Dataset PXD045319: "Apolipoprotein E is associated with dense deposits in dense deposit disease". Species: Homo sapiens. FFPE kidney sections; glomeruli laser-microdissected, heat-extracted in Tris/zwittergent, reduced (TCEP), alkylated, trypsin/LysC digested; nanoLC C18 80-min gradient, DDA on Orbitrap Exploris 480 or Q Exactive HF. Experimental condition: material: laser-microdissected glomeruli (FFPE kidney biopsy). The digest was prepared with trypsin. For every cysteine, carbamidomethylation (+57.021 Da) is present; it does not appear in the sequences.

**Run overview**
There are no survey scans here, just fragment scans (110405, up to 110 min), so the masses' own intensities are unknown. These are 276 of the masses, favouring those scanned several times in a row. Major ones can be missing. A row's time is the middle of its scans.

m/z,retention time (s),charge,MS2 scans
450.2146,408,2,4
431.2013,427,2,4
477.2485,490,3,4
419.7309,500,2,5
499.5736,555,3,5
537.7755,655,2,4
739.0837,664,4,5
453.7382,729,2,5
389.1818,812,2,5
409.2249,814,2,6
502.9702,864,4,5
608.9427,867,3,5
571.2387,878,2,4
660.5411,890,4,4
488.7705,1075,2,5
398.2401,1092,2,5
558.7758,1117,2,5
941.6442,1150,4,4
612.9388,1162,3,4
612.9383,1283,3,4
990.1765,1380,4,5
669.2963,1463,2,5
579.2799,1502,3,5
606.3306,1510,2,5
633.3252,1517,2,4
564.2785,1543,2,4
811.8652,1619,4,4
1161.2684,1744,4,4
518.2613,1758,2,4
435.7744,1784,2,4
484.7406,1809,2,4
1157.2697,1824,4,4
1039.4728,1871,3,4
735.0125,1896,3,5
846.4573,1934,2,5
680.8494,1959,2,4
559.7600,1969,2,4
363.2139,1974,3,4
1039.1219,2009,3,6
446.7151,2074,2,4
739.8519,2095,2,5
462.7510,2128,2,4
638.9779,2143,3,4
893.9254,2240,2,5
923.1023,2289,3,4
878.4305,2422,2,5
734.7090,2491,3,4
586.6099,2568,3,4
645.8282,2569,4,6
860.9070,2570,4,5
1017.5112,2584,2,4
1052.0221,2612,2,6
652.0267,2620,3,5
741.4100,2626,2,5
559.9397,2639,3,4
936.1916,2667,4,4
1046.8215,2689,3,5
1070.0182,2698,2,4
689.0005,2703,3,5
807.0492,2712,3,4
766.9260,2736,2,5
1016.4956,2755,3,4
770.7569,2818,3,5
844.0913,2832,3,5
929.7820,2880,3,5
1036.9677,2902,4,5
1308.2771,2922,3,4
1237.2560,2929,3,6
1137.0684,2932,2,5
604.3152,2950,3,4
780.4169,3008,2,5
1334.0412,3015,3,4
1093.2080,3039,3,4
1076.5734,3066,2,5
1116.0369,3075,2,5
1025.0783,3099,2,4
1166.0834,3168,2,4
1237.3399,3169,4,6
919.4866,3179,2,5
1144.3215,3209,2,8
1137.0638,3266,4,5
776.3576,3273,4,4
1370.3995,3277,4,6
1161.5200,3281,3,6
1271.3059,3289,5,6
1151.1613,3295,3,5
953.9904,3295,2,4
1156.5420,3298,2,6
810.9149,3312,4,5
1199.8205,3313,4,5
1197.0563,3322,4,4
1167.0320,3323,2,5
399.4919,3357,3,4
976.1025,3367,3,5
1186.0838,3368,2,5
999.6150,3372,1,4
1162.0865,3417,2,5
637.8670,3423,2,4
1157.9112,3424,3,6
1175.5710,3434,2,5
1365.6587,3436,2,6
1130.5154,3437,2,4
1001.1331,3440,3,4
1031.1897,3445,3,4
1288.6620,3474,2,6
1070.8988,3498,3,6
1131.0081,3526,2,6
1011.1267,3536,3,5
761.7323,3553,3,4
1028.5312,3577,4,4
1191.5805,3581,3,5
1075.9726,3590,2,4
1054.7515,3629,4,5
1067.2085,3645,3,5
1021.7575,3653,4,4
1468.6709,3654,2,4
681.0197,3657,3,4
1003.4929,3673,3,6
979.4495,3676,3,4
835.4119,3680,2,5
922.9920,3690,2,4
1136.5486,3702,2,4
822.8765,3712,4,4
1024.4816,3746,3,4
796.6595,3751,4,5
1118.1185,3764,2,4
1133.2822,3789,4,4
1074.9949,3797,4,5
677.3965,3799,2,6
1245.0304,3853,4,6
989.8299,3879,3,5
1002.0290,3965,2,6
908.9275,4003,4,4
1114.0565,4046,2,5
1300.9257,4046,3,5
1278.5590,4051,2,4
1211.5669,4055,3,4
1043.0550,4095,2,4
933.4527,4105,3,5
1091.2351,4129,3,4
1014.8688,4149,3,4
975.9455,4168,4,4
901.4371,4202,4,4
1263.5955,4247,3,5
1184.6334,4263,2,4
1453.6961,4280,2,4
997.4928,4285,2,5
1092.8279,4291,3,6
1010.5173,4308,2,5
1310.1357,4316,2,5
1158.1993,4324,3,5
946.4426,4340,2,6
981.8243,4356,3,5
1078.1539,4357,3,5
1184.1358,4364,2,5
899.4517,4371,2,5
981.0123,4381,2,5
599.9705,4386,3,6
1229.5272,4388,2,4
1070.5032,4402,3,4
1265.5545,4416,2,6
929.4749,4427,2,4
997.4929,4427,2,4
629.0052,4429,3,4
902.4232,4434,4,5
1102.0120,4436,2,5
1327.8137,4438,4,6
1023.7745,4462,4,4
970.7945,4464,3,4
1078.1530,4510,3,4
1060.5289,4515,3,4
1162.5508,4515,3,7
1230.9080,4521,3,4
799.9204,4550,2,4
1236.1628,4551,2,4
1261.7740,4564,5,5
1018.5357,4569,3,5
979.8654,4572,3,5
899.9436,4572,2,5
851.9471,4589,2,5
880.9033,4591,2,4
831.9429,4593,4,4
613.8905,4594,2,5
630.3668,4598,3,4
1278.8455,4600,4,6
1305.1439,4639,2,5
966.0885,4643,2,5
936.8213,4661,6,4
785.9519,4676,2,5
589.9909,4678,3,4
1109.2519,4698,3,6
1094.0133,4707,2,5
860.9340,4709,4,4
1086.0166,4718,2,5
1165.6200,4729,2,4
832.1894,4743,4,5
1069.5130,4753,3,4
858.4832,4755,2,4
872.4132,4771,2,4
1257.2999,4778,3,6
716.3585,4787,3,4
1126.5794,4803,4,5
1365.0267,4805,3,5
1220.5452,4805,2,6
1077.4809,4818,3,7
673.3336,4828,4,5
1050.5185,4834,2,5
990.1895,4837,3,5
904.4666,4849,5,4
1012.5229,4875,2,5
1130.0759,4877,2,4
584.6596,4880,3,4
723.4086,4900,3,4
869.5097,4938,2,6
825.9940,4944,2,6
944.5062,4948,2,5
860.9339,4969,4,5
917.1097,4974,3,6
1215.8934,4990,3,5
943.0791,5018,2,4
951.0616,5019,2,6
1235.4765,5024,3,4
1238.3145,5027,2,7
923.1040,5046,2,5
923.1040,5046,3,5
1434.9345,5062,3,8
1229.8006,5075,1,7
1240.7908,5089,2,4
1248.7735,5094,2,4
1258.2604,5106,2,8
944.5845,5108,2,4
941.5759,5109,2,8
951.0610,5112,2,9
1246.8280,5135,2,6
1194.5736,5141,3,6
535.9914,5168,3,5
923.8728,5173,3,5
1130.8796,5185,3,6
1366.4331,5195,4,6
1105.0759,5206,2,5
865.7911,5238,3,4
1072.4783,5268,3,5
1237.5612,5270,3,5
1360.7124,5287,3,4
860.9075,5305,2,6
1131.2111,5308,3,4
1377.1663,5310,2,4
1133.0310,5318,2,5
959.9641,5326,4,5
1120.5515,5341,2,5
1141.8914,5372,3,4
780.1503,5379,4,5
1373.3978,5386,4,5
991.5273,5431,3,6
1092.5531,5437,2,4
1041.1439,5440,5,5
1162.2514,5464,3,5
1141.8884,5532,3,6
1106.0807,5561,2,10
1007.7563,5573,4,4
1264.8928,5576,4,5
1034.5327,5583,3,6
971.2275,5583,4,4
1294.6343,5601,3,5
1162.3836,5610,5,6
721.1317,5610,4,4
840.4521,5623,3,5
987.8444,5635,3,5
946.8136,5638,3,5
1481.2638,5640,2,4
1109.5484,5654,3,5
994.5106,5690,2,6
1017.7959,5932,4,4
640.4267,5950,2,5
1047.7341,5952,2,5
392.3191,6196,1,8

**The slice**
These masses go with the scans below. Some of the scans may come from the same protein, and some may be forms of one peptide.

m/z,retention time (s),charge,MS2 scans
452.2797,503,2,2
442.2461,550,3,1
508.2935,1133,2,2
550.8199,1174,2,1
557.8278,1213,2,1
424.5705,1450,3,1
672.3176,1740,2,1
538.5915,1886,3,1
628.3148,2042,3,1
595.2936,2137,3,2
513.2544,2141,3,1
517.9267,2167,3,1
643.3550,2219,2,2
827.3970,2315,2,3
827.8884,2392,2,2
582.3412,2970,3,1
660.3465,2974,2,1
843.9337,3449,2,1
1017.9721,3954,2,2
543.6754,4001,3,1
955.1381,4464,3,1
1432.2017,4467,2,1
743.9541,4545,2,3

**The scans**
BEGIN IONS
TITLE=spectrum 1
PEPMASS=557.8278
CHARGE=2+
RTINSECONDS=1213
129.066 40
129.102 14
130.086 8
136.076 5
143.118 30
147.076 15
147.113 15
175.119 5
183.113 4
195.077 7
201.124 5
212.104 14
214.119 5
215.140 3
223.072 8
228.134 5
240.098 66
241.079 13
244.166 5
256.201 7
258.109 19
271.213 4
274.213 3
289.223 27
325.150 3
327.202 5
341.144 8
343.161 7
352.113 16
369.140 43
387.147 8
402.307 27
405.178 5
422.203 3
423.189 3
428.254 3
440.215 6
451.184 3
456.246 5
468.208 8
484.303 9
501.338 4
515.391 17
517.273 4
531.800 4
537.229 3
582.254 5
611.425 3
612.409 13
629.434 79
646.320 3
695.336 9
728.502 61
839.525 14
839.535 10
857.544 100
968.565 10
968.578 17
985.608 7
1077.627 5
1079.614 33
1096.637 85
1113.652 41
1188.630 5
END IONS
Marked peaks: [(147.113, "y1 +K"), (289.223, "y2 +K(me)"), (402.307, "y3 +L"), (515.391, "y4 +I"), (629.434, "y5 +N"), (728.502, "y6 +V"), (857.544, "y7 +E"), (985.608, "y8 +Q"), (258.109, "b2 +EQ"), (387.147, "b3 +E"), (129.102, "y1-H2O"), (130.086, "y1-NH3"), (271.213, "y2-H2O"), (612.409, "y5-NH3"), (839.535, "y7-H2O"), (968.578, "y8-NH3"), (484.303, "y8-H2O^2+"), (240.098, "b2-H2O"), (241.079, "b2-NH3"), (369.140, "b3-H2O"), (468.208, "b4-H2O"), (582.254, "b5-H2O"), (695.336, "b6-H2O"), (214.119, "internal VN"), (228.134, "internal NI"), (256.201, "internal LK(me)"), (325.150, "internal EVN-H2O"), (327.202, "internal VNI"), (343.161, "internal EVN"), (456.246, "internal EVNI")]
What it could be: {"EQEVNILK(me)K": "strong, 90%"}
Protein: Myosin-9 (MYH9, P35579)

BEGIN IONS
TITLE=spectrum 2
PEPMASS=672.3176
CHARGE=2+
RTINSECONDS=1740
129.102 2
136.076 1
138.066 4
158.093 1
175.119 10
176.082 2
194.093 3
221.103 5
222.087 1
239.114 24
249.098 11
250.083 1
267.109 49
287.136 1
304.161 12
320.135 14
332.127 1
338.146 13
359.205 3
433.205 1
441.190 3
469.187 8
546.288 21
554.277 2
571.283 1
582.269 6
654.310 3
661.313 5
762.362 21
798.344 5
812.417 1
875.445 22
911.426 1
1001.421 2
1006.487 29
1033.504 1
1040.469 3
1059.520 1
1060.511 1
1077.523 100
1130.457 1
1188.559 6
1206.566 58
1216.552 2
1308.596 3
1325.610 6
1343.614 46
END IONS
Marked peaks: [(175.119, "y1 +R"), (304.161, "y2 +E"), (433.205, "y3 +E"), (546.288, "y4 +L"), (661.313, "y5 +D"), (762.362, "y6 +T"), (875.445, "y7 +I"), (1006.487, "y8 +M"), (1077.523, "y9 +A"), (1206.566, "y10 +E"), (267.109, "b2 +HE"), (338.146, "b3 +A"), (469.187, "b4 +M"), (582.269, "b5 +I"), (798.344, "b7 +TD"), (911.426, "b8 +L"), (1040.469, "b9 +E"), (158.093, "y1-NH3"), (287.136, "y2-NH3"), (1059.520, "y9-H2O"), (1188.559, "y10-H2O"), (249.098, "b2-H2O"), (320.135, "b3-H2O"), (239.114, "a2"), (441.190, "a4"), (554.277, "a5"), (332.127, "internal EAM")]
What it could be: {"HEAMITDLEER": "very strong, 99%"}
Protein: Myosin-9 (MYH9, P35579)

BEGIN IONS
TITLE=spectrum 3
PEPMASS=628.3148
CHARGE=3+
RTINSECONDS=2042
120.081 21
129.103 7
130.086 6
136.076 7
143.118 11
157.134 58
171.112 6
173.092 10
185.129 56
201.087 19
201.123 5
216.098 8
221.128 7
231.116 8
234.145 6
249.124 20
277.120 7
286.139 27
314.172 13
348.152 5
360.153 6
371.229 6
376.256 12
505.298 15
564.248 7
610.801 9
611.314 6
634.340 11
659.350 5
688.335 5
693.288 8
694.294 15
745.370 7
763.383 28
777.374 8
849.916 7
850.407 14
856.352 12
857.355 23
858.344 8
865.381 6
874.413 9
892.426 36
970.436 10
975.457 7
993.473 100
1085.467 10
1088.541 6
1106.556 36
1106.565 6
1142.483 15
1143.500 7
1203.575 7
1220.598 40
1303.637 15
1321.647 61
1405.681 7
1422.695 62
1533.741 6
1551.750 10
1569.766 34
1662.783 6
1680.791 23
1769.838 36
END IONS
Marked peaks: [(234.145, "y2 +SK"), (376.256, "y3 +K(me)"), (505.298, "y4 +E"), (634.340, "y5 +E"), (763.383, "y6 +E"), (892.426, "y7 +E"), (993.473, "y8 +T"), (1106.556, "y9 +L"), (1220.598, "y10 +N"), (610.801, "y10^2+"), (1321.647, "y11 +T"), (1422.695, "y12 +T"), (1569.766, "y13 +F"), (1769.838, "y15 +AE"), (185.129, "b2 +IA"), (314.172, "b3 +E"), (777.374, "b7"), (129.103, "y1-H2O"), (130.086, "y1-NH3"), (745.370, "y6-H2O"), (874.413, "y7-H2O"), (975.457, "y8-H2O"), (1088.541, "y9-H2O"), (1203.575, "y10-NH3"), (1303.637, "y11-H2O"), (1405.681, "y12-NH3"), (1551.750, "y13-H2O"), (1680.791, "y14-H2O"), (157.134, "a2"), (173.092, "internal AE-CO"), (201.087, "internal AE"), (216.098, "internal TN"), (221.128, "internal FT-CO"), (249.124, "internal FT"), (277.120, "internal EF"), (348.152, "internal AEF"), (120.081, "F immonium")]
What it could be: {"IAEFTTNLTEEEEK(me)SK": "strong, 90%"}
Protein: Myosin-9 (MYH9, P35579)

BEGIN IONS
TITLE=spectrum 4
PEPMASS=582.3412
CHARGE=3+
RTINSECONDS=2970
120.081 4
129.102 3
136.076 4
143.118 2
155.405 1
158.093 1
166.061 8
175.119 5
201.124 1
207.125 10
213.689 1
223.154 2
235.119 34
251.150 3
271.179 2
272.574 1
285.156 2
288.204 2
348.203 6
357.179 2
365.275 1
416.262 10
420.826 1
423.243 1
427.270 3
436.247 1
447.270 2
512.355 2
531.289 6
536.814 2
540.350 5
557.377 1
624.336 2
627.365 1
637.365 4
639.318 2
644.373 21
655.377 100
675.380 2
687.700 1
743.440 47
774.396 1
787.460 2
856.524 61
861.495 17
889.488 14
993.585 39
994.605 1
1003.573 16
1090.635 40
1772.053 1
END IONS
Marked peaks: [(175.119, "y1 +R"), (288.204, "y2 +L"), (416.262, "y3 +Q"), (531.289, "y4 +D"), (644.373, "y5 +L"), (743.440, "y6 +V"), (856.524, "y7 +L"), (993.585, "y8 +H"), (1090.635, "y9 +P"), (427.270, "b4"), (540.350, "b5 +L"), (655.377, "b6 +D"), (889.488, "b8 +PH"), (158.093, "y1-NH3"), (271.179, "y2-NH3"), (536.814, "y9-H2O^2+"), (120.081, "b3-H2O^2+"), (637.365, "b6-H2O"), (436.247, "b8-H2O^2+"), (512.355, "a5"), (861.495, "a8"), (207.125, "internal PH-CO"), (223.154, "internal HL-CO"), (235.119, "internal PH"), (251.150, "internal HL"), (348.203, "internal PHL"), (357.179, "internal LDQ"), (447.270, "internal PHLV"), (675.380, "internal PHLVLD"), (143.118, "K(ac) immonium")]
What it could be: {"KAGK(ac)LDPHLVLDQLR": "moderate, 65%", "K(ac)AGKLDPHLVLDQLR": "very weak, 20%"}
Protein: Myosin-9 (MYH9, P35579)

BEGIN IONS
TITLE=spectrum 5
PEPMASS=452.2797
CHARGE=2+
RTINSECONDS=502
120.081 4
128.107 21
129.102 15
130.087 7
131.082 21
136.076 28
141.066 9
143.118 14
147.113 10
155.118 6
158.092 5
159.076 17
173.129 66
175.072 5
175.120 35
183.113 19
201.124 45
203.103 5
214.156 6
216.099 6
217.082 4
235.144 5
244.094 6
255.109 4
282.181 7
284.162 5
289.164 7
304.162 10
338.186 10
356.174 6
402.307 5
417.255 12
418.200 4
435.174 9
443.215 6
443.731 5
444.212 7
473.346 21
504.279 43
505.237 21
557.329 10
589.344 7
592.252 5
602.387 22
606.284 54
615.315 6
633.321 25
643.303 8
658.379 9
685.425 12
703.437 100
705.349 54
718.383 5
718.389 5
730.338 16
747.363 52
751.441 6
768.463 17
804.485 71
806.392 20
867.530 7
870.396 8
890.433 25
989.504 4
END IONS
Marked peaks: [(147.113, "y1 +K"), (402.307, "y3 +K(me)L"), (473.346, "y4 +A"), (602.387, "y5 +E"), (703.437, "y6 +T"), (804.485, "y7 +T"), (201.124, "b2 +VT"), (129.102, "y1-H2O"), (130.087, "y1-NH3"), (685.425, "y6-H2O"), (183.113, "b2-H2O"), (284.162, "b3-H2O"), (173.129, "a2")]
What it could be: {"VTTEAK(me)LK": "strong, 90%"}
Protein: Myosin-9 (MYH9, P35579)

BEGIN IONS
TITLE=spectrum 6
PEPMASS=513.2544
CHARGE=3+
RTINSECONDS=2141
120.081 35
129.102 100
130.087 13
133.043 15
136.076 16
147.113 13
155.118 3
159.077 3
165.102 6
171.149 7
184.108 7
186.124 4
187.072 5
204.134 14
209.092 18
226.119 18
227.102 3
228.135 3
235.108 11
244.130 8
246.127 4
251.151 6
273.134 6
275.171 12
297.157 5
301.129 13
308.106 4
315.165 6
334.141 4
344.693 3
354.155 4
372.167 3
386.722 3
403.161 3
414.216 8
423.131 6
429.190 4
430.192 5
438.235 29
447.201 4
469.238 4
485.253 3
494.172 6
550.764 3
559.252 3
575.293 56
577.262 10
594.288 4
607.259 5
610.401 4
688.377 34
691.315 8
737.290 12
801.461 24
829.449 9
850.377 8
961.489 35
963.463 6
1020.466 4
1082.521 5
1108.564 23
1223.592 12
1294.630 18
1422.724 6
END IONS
Marked peaks: [(147.113, "y1 +K"), (204.134, "y2 +G"), (275.171, "y3 +A"), (438.235, "y4 +Y"), (575.293, "y5 +H"), (688.377, "y6 +I"), (344.693, "y6^2+"), (801.461, "y7 +I"), (961.489, "y8 +C"), (1108.564, "y9 +F"), (1223.592, "y10 +D"), (1294.630, "y11 +A"), (1422.724, "y12 +K"), (244.130, "b2 +DK"), (315.165, "b3 +A"), (430.192, "b4 +D"), (577.262, "b5 +F"), (737.290, "b6 +C"), (850.377, "b7 +I"), (963.463, "b8 +I"), (550.764, "b9^2+ +H"), (129.102, "y1-H2O"), (130.087, "y1-NH3"), (186.124, "y2-H2O"), (226.119, "b2-H2O"), (227.102, "b2-NH3"), (297.157, "b3-H2O"), (559.252, "b5-H2O"), (1082.521, "b9-H2O"), (159.077, "internal AD-CO"), (187.072, "internal AD"), (235.108, "internal YA"), (251.151, "internal IH"), (273.134, "internal HY-CO"), (301.129, "internal HY"), (308.106, "internal FC"), (334.141, "internal ADF"), (372.167, "internal HYA"), (414.216, "internal IHY"), (423.131, "internal DFC"), (429.190, "internal HYAG"), (485.253, "internal IHYA"), (494.172, "internal ADFC"), (120.081, "F immonium"), (133.043, "C(cam) immonium"), (136.076, "Y immonium")]
What it could be: {"DKADFCIIHYAGK": "very strong, 99%"}
Protein: Myosin-9 (MYH9, P35579) (or a close relative)

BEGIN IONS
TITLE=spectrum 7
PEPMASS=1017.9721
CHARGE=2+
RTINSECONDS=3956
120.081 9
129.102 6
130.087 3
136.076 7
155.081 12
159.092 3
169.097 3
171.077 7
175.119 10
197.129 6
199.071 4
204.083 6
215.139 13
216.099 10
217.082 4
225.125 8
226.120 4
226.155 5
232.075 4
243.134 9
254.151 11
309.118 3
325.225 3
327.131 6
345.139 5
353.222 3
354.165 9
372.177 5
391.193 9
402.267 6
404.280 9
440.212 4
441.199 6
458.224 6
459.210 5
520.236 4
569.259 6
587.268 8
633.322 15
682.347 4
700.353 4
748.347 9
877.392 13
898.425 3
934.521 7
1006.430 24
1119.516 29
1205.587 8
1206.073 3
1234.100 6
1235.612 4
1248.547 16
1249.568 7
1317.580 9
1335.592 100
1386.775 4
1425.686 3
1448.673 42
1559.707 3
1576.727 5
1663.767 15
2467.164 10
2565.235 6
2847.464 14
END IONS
Marked peaks: [(175.119, "y1 +R"), (391.193, "y3 +SE"), (520.236, "y4 +E"), (633.322, "y5 +L"), (748.347, "y6 +D"), (877.392, "y7 +E"), (1006.430, "y8 +Q(deam)"), (1119.516, "y9 +L"), (1335.592, "y11 +SE"), (1448.673, "y12 +I"), (1576.727, "y13 +Q"), (1663.767, "y14 +S"), (243.134, "b2 +EL"), (372.177, "b3 +E"), (459.210, "b4 +S"), (587.268, "b5 +Q"), (700.353, "b6 +I"), (1317.580, "y11-H2O"), (1559.707, "y13-NH3"), (225.125, "b2-H2O"), (354.165, "b3-H2O"), (441.199, "b4-H2O"), (569.259, "b5-H2O"), (682.347, "b6-H2O"), (215.139, "a2"), (199.071, "internal ES-H2O"), (216.099, "internal SQ"), (217.082, "internal ES"), (327.131, "internal ESQ-H2O"), (345.139, "internal ESQ"), (458.224, "internal LESQ")]
What it could be: {"ELESQISELQ(deam)EDLESER": "very strong, 99%"}
Protein: Myosin-9 (MYH9, P35579)

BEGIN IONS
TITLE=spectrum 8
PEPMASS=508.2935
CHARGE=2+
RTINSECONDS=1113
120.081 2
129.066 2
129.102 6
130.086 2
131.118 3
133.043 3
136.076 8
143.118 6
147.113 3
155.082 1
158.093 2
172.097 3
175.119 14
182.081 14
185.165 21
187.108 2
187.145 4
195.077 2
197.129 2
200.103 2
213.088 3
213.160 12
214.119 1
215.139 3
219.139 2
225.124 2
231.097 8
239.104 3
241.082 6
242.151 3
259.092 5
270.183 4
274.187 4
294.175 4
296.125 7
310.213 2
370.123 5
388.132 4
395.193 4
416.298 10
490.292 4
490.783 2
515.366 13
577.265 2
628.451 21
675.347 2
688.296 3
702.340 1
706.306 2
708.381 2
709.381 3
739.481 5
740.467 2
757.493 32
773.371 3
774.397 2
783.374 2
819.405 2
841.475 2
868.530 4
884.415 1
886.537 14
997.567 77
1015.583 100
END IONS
Marked peaks: [(175.119, "y1 +R"), (274.187, "y2 +V"), (416.298, "y3 +K(me)"), (515.366, "y4 +V"), (628.451, "y5 +L"), (757.493, "y6 +E"), (886.537, "y7 +E"), (259.092, "b2 +EE"), (388.132, "b3 +E"), (158.093, "y1-NH3"), (739.481, "y6-H2O"), (740.467, "y6-NH3"), (868.530, "y7-H2O"), (241.082, "b2-H2O"), (370.123, "b3-H2O"), (231.097, "a2"), (1015.583, "prec")]
What it could be: {"EEELVK(me)VR": "strong, 90%"}
Protein: Myosin-9 (MYH9, P35579)

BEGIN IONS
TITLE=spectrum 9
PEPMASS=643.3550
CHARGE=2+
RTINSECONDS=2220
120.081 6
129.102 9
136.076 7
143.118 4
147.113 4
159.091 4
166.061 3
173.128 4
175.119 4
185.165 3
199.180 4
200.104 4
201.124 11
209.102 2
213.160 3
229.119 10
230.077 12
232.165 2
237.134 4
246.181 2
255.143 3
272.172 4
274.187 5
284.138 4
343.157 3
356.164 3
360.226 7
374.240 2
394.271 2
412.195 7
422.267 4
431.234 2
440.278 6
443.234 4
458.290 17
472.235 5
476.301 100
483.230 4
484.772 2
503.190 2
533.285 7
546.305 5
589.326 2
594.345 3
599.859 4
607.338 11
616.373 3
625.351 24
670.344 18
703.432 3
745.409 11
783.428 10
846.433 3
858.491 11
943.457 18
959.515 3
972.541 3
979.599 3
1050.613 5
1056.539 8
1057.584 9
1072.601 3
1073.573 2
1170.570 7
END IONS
Marked peaks: [(147.113, "y1 +K"), (246.181, "y2 +V"), (374.240, "y3 +Q"), (616.373, "y5 +EL"), (745.409, "y6 +Q(deam)"), (858.491, "y7 +L"), (1057.584, "y9 +AQ"), (229.119, "b2 +VE"), (670.344, "b6"), (129.102, "y1-H2O"), (484.772, "y8-H2O^2+"), (201.124, "a2")]
What it could be: {"VEAQLQ(deam)ELQVK": "very strong, 98%"}
Protein: Myosin-9 (MYH9, P35579)

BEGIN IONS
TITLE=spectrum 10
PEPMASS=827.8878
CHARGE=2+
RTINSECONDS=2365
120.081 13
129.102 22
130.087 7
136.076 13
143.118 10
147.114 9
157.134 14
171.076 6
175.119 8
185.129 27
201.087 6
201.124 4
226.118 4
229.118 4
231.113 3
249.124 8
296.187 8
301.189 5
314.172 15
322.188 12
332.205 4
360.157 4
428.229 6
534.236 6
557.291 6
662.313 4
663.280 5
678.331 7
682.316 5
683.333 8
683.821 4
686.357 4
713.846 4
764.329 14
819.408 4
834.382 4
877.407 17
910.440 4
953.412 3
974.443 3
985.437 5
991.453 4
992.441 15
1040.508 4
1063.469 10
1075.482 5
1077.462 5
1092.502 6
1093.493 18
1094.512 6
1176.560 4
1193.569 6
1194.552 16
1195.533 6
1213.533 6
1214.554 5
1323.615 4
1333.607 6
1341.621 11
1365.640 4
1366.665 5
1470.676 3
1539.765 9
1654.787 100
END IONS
Against scan 3, the neutral mass is about 228.16 Da lighter. Recurring here: that scan's b2 and b3. Shifted by that mass: that scan's y10 to 992.441 (y8 here), y11 to 1093.493 (y9 here), y12 to 1194.552 (y10 here), y13 to 1341.621 (y11 here).
Marked peaks: [(147.114, "y1 +K"), (534.236, "y4 +EEE"), (663.280, "y5 +E"), (764.329, "y6 +T"), (877.407, "y7 +L"), (992.441, "y8 +N(deam)"), (1093.493, "y9 +T"), (1194.552, "y10 +T"), (1341.621, "y11 +F"), (1470.676, "y12 +E"), (185.129, "b2 +IA"), (314.172, "b3 +E"), (129.102, "y1-H2O"), (130.087, "y1-NH3"), (974.443, "y8-H2O"), (1075.482, "y9-H2O"), (1323.615, "y11-H2O"), (662.313, "y11-H2O^2+"), (157.134, "a2"), (120.081, "F immonium")]
What it could be: {"IAEFTTN(deam)LTEEEEK": "very strong, 98%"}
Protein: Myosin-9 (MYH9, P35579)

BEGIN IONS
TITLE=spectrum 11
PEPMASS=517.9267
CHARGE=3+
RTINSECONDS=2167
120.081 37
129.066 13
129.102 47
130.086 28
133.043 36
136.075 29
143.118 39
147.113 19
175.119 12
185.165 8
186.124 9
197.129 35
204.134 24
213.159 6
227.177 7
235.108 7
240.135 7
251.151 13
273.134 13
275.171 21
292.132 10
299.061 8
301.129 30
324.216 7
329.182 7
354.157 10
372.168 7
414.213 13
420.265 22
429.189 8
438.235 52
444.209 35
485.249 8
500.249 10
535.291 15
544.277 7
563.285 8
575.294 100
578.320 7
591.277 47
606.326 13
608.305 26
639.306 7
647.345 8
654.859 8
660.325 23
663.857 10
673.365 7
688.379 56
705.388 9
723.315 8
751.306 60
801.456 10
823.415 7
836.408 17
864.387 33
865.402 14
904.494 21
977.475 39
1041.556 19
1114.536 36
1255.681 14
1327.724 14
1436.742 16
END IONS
Against scan 6, the neutral mass is about 14.02 Da heavier. Shared peaks include that scan's y1, y2, y3, y4, y5, y6 and y7. Moved by the same mass: that scan's b3 to 329.182, b4 to 444.209, b5 to 591.277, b6 to 751.306, b7 to 864.387.
Marked peaks: [(147.113, "y1 +K"), (204.134, "y2 +G"), (275.171, "y3 +A"), (438.235, "y4 +Y"), (575.294, "y5 +H"), (688.379, "y6 +I"), (801.456, "y7 +I"), (1436.742, "y12"), (329.182, "b3 +DK(me)A"), (444.209, "b4 +D"), (591.277, "b5 +F"), (751.306, "b6 +C"), (864.387, "b7 +I"), (977.475, "b8 +I"), (1114.536, "b9 +H"), (639.306, "b10^2+ +Y"), (129.102, "y1-H2O"), (130.086, "y1-NH3"), (186.124, "y2-H2O"), (240.135, "b2-H2O"), (563.285, "a5"), (723.315, "a6"), (129.066, "internal AG"), (227.177, "internal II"), (235.108, "internal YA"), (251.151, "internal IH"), (273.134, "internal HY-CO"), (301.129, "internal HY"), (372.168, "internal HYA"), (414.213, "internal IHY"), (429.189, "internal HYAG"), (485.249, "internal IHYA"), (120.081, "F immonium"), (133.043, "C(cam) immonium"), (136.075, "Y immonium")]
What it could be: {"DK(me)ADFCIIHYAGK": "moderate, 75%", "D(me)KADFCIIHYAGK": "very weak, 15%"}
Protein: Myosin-9 (MYH9, P35579) (or a close relative)

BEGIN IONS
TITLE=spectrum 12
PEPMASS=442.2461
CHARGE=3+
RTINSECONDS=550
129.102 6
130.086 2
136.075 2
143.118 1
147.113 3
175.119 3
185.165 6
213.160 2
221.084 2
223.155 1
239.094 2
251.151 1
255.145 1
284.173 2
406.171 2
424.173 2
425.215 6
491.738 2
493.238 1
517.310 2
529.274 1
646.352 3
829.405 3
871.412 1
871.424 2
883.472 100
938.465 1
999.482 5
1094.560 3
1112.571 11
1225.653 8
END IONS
Marked peaks: [(147.113, "y1 +K"), (284.173, "y2 +H"), (871.424, "y8"), (999.482, "y9 +Q"), (1112.571, "y10 +L"), (1225.653, "y11 +L"), (213.160, "b2 +VL"), (129.102, "y1-H2O"), (130.086, "y1-NH3"), (491.738, "y9-NH3^2+"), (1094.560, "y10-H2O"), (185.165, "a2")]
What it could be: {"VLLQGK(me)GDSEHK": "weak, 60%", "VLLQGKGDSE(me)HK": "very weak, 15%", "VLLQGKGD(me)SEHK": "very weak, 10%"}
Protein: Myosin-9 (MYH9, P35579)

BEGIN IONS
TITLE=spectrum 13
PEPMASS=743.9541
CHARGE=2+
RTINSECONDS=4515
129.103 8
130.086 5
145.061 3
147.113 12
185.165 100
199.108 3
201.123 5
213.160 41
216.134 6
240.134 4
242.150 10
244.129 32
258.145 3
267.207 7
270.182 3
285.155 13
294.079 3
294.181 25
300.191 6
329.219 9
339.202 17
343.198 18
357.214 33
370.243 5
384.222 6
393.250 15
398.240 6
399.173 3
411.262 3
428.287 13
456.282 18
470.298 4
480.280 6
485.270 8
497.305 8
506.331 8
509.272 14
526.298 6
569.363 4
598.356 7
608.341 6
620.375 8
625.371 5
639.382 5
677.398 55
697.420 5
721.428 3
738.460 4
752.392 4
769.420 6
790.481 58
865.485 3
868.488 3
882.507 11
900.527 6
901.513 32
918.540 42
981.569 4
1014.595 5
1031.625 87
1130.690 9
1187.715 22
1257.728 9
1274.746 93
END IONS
Marked peaks: [(147.113, "y1 +K"), (294.181, "y2 +F"), (393.250, "y3 +V"), (506.331, "y4 +I"), (620.375, "y5 +N"), (677.398, "y6 +G"), (790.481, "y7 +L"), (918.540, "y8 +Q"), (1031.625, "y9 +L"), (1130.690, "y10 +V"), (1187.715, "y11 +G"), (1274.746, "y12 +S"), (213.160, "b2 +VI"), (300.191, "b3 +S"), (357.214, "b4 +G"), (456.282, "b5 +V"), (569.363, "b6 +L"), (697.420, "b7 +Q"), (981.569, "b10 +LGN"), (129.103, "y1-H2O"), (130.086, "y1-NH3"), (901.513, "y8-NH3"), (1014.595, "y9-NH3"), (1257.728, "y12-NH3"), (339.202, "b4-H2O"), (185.165, "a2"), (329.219, "a4"), (428.287, "a5"), (145.061, "internal SG"), (201.123, "internal IS"), (240.134, "internal ISG-H2O"), (242.150, "internal LQ"), (244.129, "internal SGV"), (258.145, "internal ISG"), (270.182, "internal GVL"), (285.155, "internal LGN"), (384.222, "internal GNIV"), (398.240, "internal GVLQ")]
What it could be: {"VISGVLQLGNIVFK": "very strong, 99%"}
Protein: Myosin-9 (MYH9, P35579)

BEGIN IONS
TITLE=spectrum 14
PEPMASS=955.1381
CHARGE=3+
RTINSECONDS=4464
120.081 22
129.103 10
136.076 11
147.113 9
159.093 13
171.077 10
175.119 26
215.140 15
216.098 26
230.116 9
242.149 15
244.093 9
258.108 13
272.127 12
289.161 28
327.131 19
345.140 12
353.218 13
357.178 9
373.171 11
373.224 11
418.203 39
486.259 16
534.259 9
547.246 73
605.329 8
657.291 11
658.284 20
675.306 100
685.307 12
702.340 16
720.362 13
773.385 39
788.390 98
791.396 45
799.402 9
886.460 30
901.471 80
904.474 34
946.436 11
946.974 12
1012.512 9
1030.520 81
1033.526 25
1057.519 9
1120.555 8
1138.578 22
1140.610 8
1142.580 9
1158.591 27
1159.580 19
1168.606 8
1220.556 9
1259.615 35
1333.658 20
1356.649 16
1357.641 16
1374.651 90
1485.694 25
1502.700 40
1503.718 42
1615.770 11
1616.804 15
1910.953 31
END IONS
Marked peaks: [(175.119, "y1 +R"), (289.161, "y2 +N"), (418.203, "y3 +E"), (547.246, "y4 +E"), (675.306, "y5 +Q"), (788.390, "y6 +L"), (901.471, "y7 +L"), (1030.520, "y8 +E"), (1158.591, "y9 +Q"), (1259.615, "y10 +T"), (1374.651, "y11 +D"), (1502.700, "y12 +Q"), (1615.770, "y13 +L"), (215.140, "b2 +LT"), (486.259, "b4 +K(fo)D"), (720.362, "b6 +FS"), (791.396, "b7 +A"), (904.474, "b8 +L"), (1033.526, "b9 +E"), (1120.555, "b10 +S"), (657.291, "y5-H2O"), (658.284, "y5-NH3"), (1012.512, "y8-H2O"), (1356.649, "y11-H2O"), (1357.641, "y11-NH3"), (1485.694, "y12-NH3"), (799.402, "y13-H2O^2+"), (353.218, "b3-H2O"), (702.340, "b6-H2O"), (773.385, "b7-H2O"), (886.460, "b8-H2O"), (216.098, "internal SQ"), (230.116, "internal TQ"), (242.149, "internal QL"), (244.093, "internal QD"), (258.108, "internal QE"), (327.131, "internal ESQ-H2O"), (345.140, "internal ESQ"), (357.178, "internal LQD"), (373.171, "internal TK(fo)D"), (120.081, "F immonium")]
What it could be: {"LTK(fo)DFSALESQLQDTQELLQEENR": "strong, 90%"}
Protein: Myosin-9 (MYH9, P35579)

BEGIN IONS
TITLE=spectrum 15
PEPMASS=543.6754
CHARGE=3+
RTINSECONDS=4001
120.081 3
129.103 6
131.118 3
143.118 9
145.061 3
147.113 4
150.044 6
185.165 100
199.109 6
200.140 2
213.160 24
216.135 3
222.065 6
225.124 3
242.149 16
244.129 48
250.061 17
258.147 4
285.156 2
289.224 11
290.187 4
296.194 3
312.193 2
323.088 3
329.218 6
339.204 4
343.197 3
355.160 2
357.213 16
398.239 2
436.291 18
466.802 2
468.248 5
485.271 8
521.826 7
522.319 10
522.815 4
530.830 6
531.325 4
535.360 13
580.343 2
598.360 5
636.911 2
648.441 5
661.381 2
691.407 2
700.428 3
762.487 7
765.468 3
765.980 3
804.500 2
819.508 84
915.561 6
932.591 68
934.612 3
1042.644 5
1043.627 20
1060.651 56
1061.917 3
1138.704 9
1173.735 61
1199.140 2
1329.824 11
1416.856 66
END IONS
Compared with scan 13, the neutral mass is about 142.11 Da heavier. Shared peaks include scan 13's b2, b4 and y1. Shifted by that mass: scan 13's y2 to 436.291 (y3 here), y3 to 535.360 (y4 here), y4 to 648.441 (y5 here), y5 to 762.487 (y6 here), y6 to 819.508 (y7 here).
Marked peaks: [(147.113, "y1 +K"), (289.224, "y2 +K(me)"), (436.291, "y3 +F"), (535.360, "y4 +V"), (648.441, "y5 +I"), (762.487, "y6 +N"), (819.508, "y7 +G"), (932.591, "y8 +L"), (466.802, "y8^2+"), (1060.651, "y9 +Q"), (530.830, "y9^2+"), (1173.735, "y10 +L"), (636.911, "y11^2+ +V"), (1329.824, "y12 +G"), (1416.856, "y13 +S"), (765.468, "y14^2+ +I"), (213.160, "b2 +VI"), (357.213, "b4 +SG"), (129.103, "y1-H2O"), (915.561, "y8-NH3"), (1043.627, "y9-NH3"), (522.319, "y9-NH3^2+"), (339.204, "b4-H2O"), (185.165, "a2"), (329.218, "a4"), (145.061, "internal SG"), (242.149, "internal LQ"), (244.129, "internal SGV"), (258.147, "internal ISG"), (285.156, "internal LGN"), (290.187, "internal FK(me)"), (398.239, "internal GVLQ"), (120.081, "F immonium")]
What it could be: {"VISGVLQLGNIVFK(me)K": "strong, 90%"}
Protein: Myosin-9 (MYH9, P35579)

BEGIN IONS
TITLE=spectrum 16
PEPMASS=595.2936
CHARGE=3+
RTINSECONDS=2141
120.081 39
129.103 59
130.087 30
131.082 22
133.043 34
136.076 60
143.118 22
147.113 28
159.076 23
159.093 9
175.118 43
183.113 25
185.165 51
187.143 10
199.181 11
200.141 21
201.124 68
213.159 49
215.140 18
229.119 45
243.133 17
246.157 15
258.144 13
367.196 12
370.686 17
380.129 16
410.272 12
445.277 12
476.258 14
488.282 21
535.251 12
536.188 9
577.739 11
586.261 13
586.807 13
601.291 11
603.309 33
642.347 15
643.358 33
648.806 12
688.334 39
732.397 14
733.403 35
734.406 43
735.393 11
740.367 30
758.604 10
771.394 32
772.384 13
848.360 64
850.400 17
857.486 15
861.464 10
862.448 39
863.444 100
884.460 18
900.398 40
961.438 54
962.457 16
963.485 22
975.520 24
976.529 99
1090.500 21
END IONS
Marked peaks: [(175.118, "y1 +R"), (246.157, "y2 +A"), (488.282, "y4 +LE"), (603.309, "y5 +D"), (740.367, "y6 +H"), (370.686, "y6^2+"), (900.398, "y7 +C"), (642.347, "b5"), (771.394, "b6 +E"), (884.460, "b7 +I"), (648.806, "b10^2+ +CHD"), (120.081, "b2-H2O^2+"), (133.043, "C(cam) immonium")]
What it could be: {"KQE(me)LEEICHDLEAR": "very weak, 30%", "KQELE(me)EICHDLEAR": "very weak, 30%", "K(me)QELEEICHDLEAR": "very weak, 25%"}
Protein: Myosin-9 (MYH9, P35579)

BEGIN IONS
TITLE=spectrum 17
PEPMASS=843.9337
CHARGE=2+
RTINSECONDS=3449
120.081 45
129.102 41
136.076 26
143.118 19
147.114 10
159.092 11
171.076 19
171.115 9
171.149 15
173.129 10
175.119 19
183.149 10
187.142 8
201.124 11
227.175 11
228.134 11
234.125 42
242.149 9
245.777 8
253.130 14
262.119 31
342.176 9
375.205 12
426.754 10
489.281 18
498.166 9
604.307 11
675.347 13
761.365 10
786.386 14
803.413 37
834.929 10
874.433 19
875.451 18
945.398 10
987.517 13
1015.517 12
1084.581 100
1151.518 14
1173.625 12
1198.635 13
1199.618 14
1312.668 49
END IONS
Marked peaks: nothing assigned
What it could be: no peptide assigned

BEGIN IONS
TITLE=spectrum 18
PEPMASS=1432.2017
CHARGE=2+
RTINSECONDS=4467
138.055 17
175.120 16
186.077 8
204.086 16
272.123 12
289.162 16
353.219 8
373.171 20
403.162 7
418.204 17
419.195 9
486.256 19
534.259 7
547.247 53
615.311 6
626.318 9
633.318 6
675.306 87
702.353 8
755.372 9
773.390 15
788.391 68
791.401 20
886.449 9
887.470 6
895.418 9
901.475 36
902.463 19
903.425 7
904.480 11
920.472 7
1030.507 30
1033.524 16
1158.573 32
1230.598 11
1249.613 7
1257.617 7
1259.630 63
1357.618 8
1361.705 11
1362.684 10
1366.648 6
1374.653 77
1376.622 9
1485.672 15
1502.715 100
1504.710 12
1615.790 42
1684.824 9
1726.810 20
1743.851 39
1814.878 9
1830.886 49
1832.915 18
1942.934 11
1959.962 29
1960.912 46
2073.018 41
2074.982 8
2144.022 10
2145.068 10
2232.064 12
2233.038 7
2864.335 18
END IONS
Same neutral mass as scan 14, in a different charge state and at about the same time. Shared peaks include that scan's y6, y7, y8, y9, y10, y11, y12 and y13.
Marked peaks: [(175.120, "y1 +R"), (289.162, "y2 +N"), (418.204, "y3 +E"), (547.247, "y4 +E"), (675.306, "y5 +Q"), (788.391, "y6 +L"), (901.475, "y7 +L"), (1030.507, "y8 +E"), (1158.573, "y9 +Q"), (1259.630, "y10 +T"), (1374.653, "y11 +D"), (1502.715, "y12 +Q"), (1615.790, "y13 +L"), (1743.851, "y14 +Q"), (1830.886, "y15 +S"), (2073.018, "y17 +LE"), (2144.022, "y18 +A"), (486.256, "b4"), (633.318, "b5 +F"), (791.401, "b7 +SA"), (904.480, "b8 +L"), (1033.524, "b9 +E"), (1361.705, "b12 +SQL"), (1357.618, "y11-NH3"), (1485.672, "y12-NH3"), (1726.810, "y14-NH3"), (1366.648, "y23-H2O^2+"), (353.219, "b3-H2O"), (615.311, "b5-H2O"), (702.353, "b6-H2O"), (773.390, "b7-H2O"), (1230.598, "b11-H2O"), (272.123, "internal K(fo)D"), (373.171, "internal TK(fo)D"), (419.195, "internal K(fo)DF")]
What it could be: {"LTK(fo)DFSALESQLQDTQELLQEENR": "strong, 90%"}
Protein: Myosin-9 (MYH9, P35579)

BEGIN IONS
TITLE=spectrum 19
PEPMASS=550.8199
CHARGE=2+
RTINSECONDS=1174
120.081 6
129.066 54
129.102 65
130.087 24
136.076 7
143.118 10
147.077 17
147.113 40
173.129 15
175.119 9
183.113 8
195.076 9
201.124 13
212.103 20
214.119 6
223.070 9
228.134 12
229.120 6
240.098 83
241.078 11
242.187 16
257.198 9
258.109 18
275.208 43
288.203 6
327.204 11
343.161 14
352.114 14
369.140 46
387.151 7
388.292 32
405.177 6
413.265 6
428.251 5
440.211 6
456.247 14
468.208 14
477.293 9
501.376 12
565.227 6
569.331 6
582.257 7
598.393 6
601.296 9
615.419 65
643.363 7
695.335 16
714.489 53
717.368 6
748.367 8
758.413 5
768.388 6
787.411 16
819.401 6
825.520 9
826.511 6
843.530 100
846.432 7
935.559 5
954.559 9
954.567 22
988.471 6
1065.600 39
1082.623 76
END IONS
Compared with scan 1, this peptide measures about 14.02 Da lighter. Shared peaks include that scan's b2, b3 and y1. Shifted by that mass: scan 1's y2 to 275.208, y3 to 388.292, y4 to 501.376, y5 to 615.419, y6 to 714.489.
Marked peaks: [(147.113, "y1 +K"), (275.208, "y2 +K"), (388.292, "y3 +L"), (501.376, "y4 +I"), (615.419, "y5 +N"), (714.489, "y6 +V"), (843.530, "y7 +E"), (258.109, "b2 +EQ"), (387.151, "b3 +E"), (129.102, "y1-H2O"), (130.087, "y1-NH3"), (257.198, "y2-H2O"), (598.393, "y5-NH3"), (825.520, "y7-H2O"), (826.511, "y7-NH3"), (413.265, "y7-H2O^2+"), (954.559, "y8-NH3"), (477.293, "y8-H2O^2+"), (240.098, "b2-H2O"), (369.140, "b3-H2O"), (468.208, "b4-H2O"), (582.257, "b5-H2O"), (695.335, "b6-H2O"), (201.124, "internal EV-CO"), (214.119, "internal VN"), (228.134, "internal NI"), (229.120, "internal EV"), (242.187, "internal LK"), (327.204, "internal VNI"), (343.161, "internal EVN"), (456.247, "internal EVNI")]
What it could be: {"EQEVNILKK": "very strong, 99%"}
Protein: Myosin-9 (MYH9, P35579)

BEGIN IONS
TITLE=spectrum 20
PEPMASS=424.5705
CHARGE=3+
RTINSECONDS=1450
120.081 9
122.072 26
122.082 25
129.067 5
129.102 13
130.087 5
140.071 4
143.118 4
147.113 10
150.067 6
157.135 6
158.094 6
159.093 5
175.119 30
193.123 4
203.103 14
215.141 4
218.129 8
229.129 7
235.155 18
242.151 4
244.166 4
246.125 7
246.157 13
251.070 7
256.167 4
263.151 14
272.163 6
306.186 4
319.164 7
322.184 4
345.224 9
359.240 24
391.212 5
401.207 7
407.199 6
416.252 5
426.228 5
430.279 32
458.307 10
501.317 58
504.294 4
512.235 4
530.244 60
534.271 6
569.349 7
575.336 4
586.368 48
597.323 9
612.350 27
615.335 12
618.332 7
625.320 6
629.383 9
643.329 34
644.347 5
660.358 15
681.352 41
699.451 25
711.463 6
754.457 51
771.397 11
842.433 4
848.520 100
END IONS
Marked peaks: [(175.119, "y1 +R"), (246.157, "y2 +A"), (359.240, "y3 +L"), (430.279, "y4 +A"), (501.317, "y5 +A"), (629.383, "y6 +Q"), (272.163, "b2 +K(me)E"), (401.207, "b3 +E"), (530.244, "b4 +E"), (643.329, "b5 +L"), (771.397, "b6 +Q"), (842.433, "b7 +A"), (158.094, "y1-NH3"), (229.129, "y2-NH3"), (612.350, "y6-NH3"), (512.235, "b4-H2O"), (625.320, "b5-H2O"), (244.166, "a2"), (615.335, "a5"), (256.167, "internal AAL")]
What it could be: {"K(me)EEELQAALAR": "weak, 55%", "KE(me)EELQAALAR": "very weak, 30%"}
Protein: Myosin-9 (MYH9, P35579) (or a close relative)

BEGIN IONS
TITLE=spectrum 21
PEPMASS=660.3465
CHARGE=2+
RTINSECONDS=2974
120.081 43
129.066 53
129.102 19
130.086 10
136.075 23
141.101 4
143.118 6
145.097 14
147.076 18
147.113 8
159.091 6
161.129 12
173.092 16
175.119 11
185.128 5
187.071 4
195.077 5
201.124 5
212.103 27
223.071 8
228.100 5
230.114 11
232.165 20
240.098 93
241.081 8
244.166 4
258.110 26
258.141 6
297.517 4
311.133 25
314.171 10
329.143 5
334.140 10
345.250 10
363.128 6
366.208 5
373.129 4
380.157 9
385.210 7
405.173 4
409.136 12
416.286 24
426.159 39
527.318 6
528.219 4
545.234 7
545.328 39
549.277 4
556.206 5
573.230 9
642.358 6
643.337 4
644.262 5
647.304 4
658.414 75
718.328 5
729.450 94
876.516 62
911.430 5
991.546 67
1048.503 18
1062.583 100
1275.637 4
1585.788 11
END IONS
Marked peaks: nothing assigned
What it could be: unidentified

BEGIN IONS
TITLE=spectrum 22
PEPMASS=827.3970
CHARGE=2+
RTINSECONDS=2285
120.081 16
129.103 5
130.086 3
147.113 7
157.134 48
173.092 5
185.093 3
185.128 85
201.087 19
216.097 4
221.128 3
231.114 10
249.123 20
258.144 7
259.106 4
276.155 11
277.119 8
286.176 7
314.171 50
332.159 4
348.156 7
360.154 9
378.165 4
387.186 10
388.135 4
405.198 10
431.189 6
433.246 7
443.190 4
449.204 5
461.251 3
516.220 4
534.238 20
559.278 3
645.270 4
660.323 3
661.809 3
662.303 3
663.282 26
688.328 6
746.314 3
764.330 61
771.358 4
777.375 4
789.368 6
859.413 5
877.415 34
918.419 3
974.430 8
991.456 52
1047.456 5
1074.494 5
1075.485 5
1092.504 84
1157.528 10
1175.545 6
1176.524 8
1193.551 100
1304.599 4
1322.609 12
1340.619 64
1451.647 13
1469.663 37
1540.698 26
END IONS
Compared with scan 10, the neutral mass is about 0.98 Da lighter. The peaks in common include that scan's b2, b3, y1, y4, y5, y6 and y7. Shifted by that mass: scan 10's y8 to 991.456, y9 to 1092.504, y10 to 1193.551, y11 to 1340.619, y12 to 1469.663.
Marked peaks: [(147.113, "y1 +K"), (276.155, "y2 +E"), (405.198, "y3 +E"), (534.238, "y4 +E"), (663.282, "y5 +E"), (764.330, "y6 +T"), (877.415, "y7 +L"), (991.456, "y8 +N"), (1092.504, "y9 +T"), (1193.551, "y10 +T"), (1340.619, "y11 +F"), (1469.663, "y12 +E"), (1540.698, "y13 +A"), (185.128, "b2 +IA"), (314.171, "b3 +E"), (777.375, "b7"), (129.103, "y1-H2O"), (130.086, "y1-NH3"), (258.144, "y2-H2O"), (387.186, "y3-H2O"), (645.270, "y5-H2O"), (746.314, "y6-H2O"), (974.430, "y8-NH3"), (1074.494, "y9-H2O"), (1075.485, "y9-NH3"), (1175.545, "y10-H2O"), (1176.524, "y10-NH3"), (1322.609, "y11-H2O"), (661.809, "y11-H2O^2+"), (662.303, "y11-NH3^2+"), (1451.647, "y12-H2O"), (157.134, "a2"), (286.176, "a3"), (173.092, "internal AE-CO"), (201.087, "internal AE"), (216.097, "internal TN"), (221.128, "internal FT-CO"), (231.114, "internal FT-H2O"), (249.123, "internal FT"), (259.106, "internal EF-H2O"), (277.119, "internal EF"), (348.156, "internal AEF"), (360.154, "internal EFT-H2O"), (378.165, "internal EFT"), (388.135, "internal EEE"), (449.204, "internal AEFT"), (120.081, "F immonium")]
What it could be: {"IAEFTTNLTEEEEK": "very strong, 99%"}
Protein: Myosin-9 (MYH9, P35579)

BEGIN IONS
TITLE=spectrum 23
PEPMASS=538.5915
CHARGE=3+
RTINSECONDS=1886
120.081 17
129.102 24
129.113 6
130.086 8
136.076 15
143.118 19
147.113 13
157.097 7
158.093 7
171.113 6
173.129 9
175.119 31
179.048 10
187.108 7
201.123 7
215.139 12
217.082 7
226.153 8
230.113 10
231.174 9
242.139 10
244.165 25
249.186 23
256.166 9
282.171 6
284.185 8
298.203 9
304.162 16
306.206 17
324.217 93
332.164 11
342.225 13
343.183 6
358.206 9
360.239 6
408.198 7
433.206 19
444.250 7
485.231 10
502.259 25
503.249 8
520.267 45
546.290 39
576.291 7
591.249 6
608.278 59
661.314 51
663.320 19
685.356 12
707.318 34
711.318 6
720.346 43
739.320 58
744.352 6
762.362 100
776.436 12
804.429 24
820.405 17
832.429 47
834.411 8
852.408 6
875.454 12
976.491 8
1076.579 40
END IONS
Relative to scan 2, this peptide measures about 270.13 Da heavier. Shared peaks include that scan's y1, y2, y3, y4, y5, y6 and y7. Moved by the same mass: scan 2's b3 to 608.278 (b5 here), b4 to 739.320 (b6 here), b5 to 852.408 (b7 here).
Marked peaks: [(175.119, "y1 +R"), (304.162, "y2 +E"), (433.206, "y3 +E"), (546.290, "y4 +L"), (661.314, "y5 +D"), (762.362, "y6 +T"), (875.454, "y7 +I"), (136.076, "b2^2+ +NK(fo)"), (408.198, "b3 +H"), (608.278, "b5 +EA"), (739.320, "b6 +M"), (852.408, "b7 +I"), (158.093, "y1-NH3"), (744.352, "y6-H2O"), (663.320, "y11-H2O^2+"), (591.249, "b5-NH3"), (711.318, "b12-H2O^2+"), (129.113, "R immonium")]
What it could be: {"NK(fo)HEAMITDLEER": "strong, 90%"}
Protein: Myosin-9 (MYH9, P35579)

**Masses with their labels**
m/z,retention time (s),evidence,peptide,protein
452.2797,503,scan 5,VTTEAK(me)LK,MYH9
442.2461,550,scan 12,VLLQGK(me)GDSEHK (site uncertain),MYH9
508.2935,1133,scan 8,EEELVK(me)VR,MYH9
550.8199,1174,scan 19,EQEVNILKK,MYH9
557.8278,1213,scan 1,EQEVNILK(me)K,MYH9
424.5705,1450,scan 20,K(me)EEELQAALAR (site uncertain),MYH9 (or a close relative)
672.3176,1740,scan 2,HEAMITDLEER,MYH9
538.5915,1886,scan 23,NK(fo)HEAMITDLEER,MYH9
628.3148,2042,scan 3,IAEFTTNLTEEEEK(me)SK,MYH9
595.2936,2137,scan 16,KQE(me)LEEICHDLEAR (site uncertain),MYH9
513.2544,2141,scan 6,DKADFCIIHYAGK,MYH9 (or a close relative)
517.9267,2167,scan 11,DK(me)ADFCIIHYAGK (site uncertain),MYH9 (or a close relative)
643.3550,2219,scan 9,VEAQLQ(deam)ELQVK,MYH9
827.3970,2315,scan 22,IAEFTTNLTEEEEK,MYH9
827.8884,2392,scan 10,IAEFTTN(deam)LTEEEEK,MYH9
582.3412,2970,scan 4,KAGK(ac)LDPHLVLDQLR (site uncertain),MYH9
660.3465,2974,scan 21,unknown,-
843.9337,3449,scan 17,unknown,-
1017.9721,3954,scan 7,ELESQISELQ(deam)EDLESER,MYH9
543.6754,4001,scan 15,VISGVLQLGNIVFK(me)K,MYH9
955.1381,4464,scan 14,LTK(fo)DFSALESQLQDTQELLQEENR,MYH9
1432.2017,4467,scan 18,LTK(fo)DFSALESQLQDTQELLQEENR,MYH9
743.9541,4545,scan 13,VISGVLQLGNIVFK,MYH9

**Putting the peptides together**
- Scans 1, 2, 3, 4, 5, 6, 7, 8, 9, 10, 11, 12, 13, 14, 15, 16, 18, 19, 20, 22 and 23: 17 peptides of Myosin-9 (MYH9, P35579). These scans cover residues 342-356, 564-576, 679-693, 851-858, 910-923, 967-974, 1001-1016, 1023-1035, 1081-1091, 1108-1124, 1166-1174, 1235-1246, 1250-1260 and 1299-1322 of its 1960 residues. 2 of the peptides could also come from a close relative.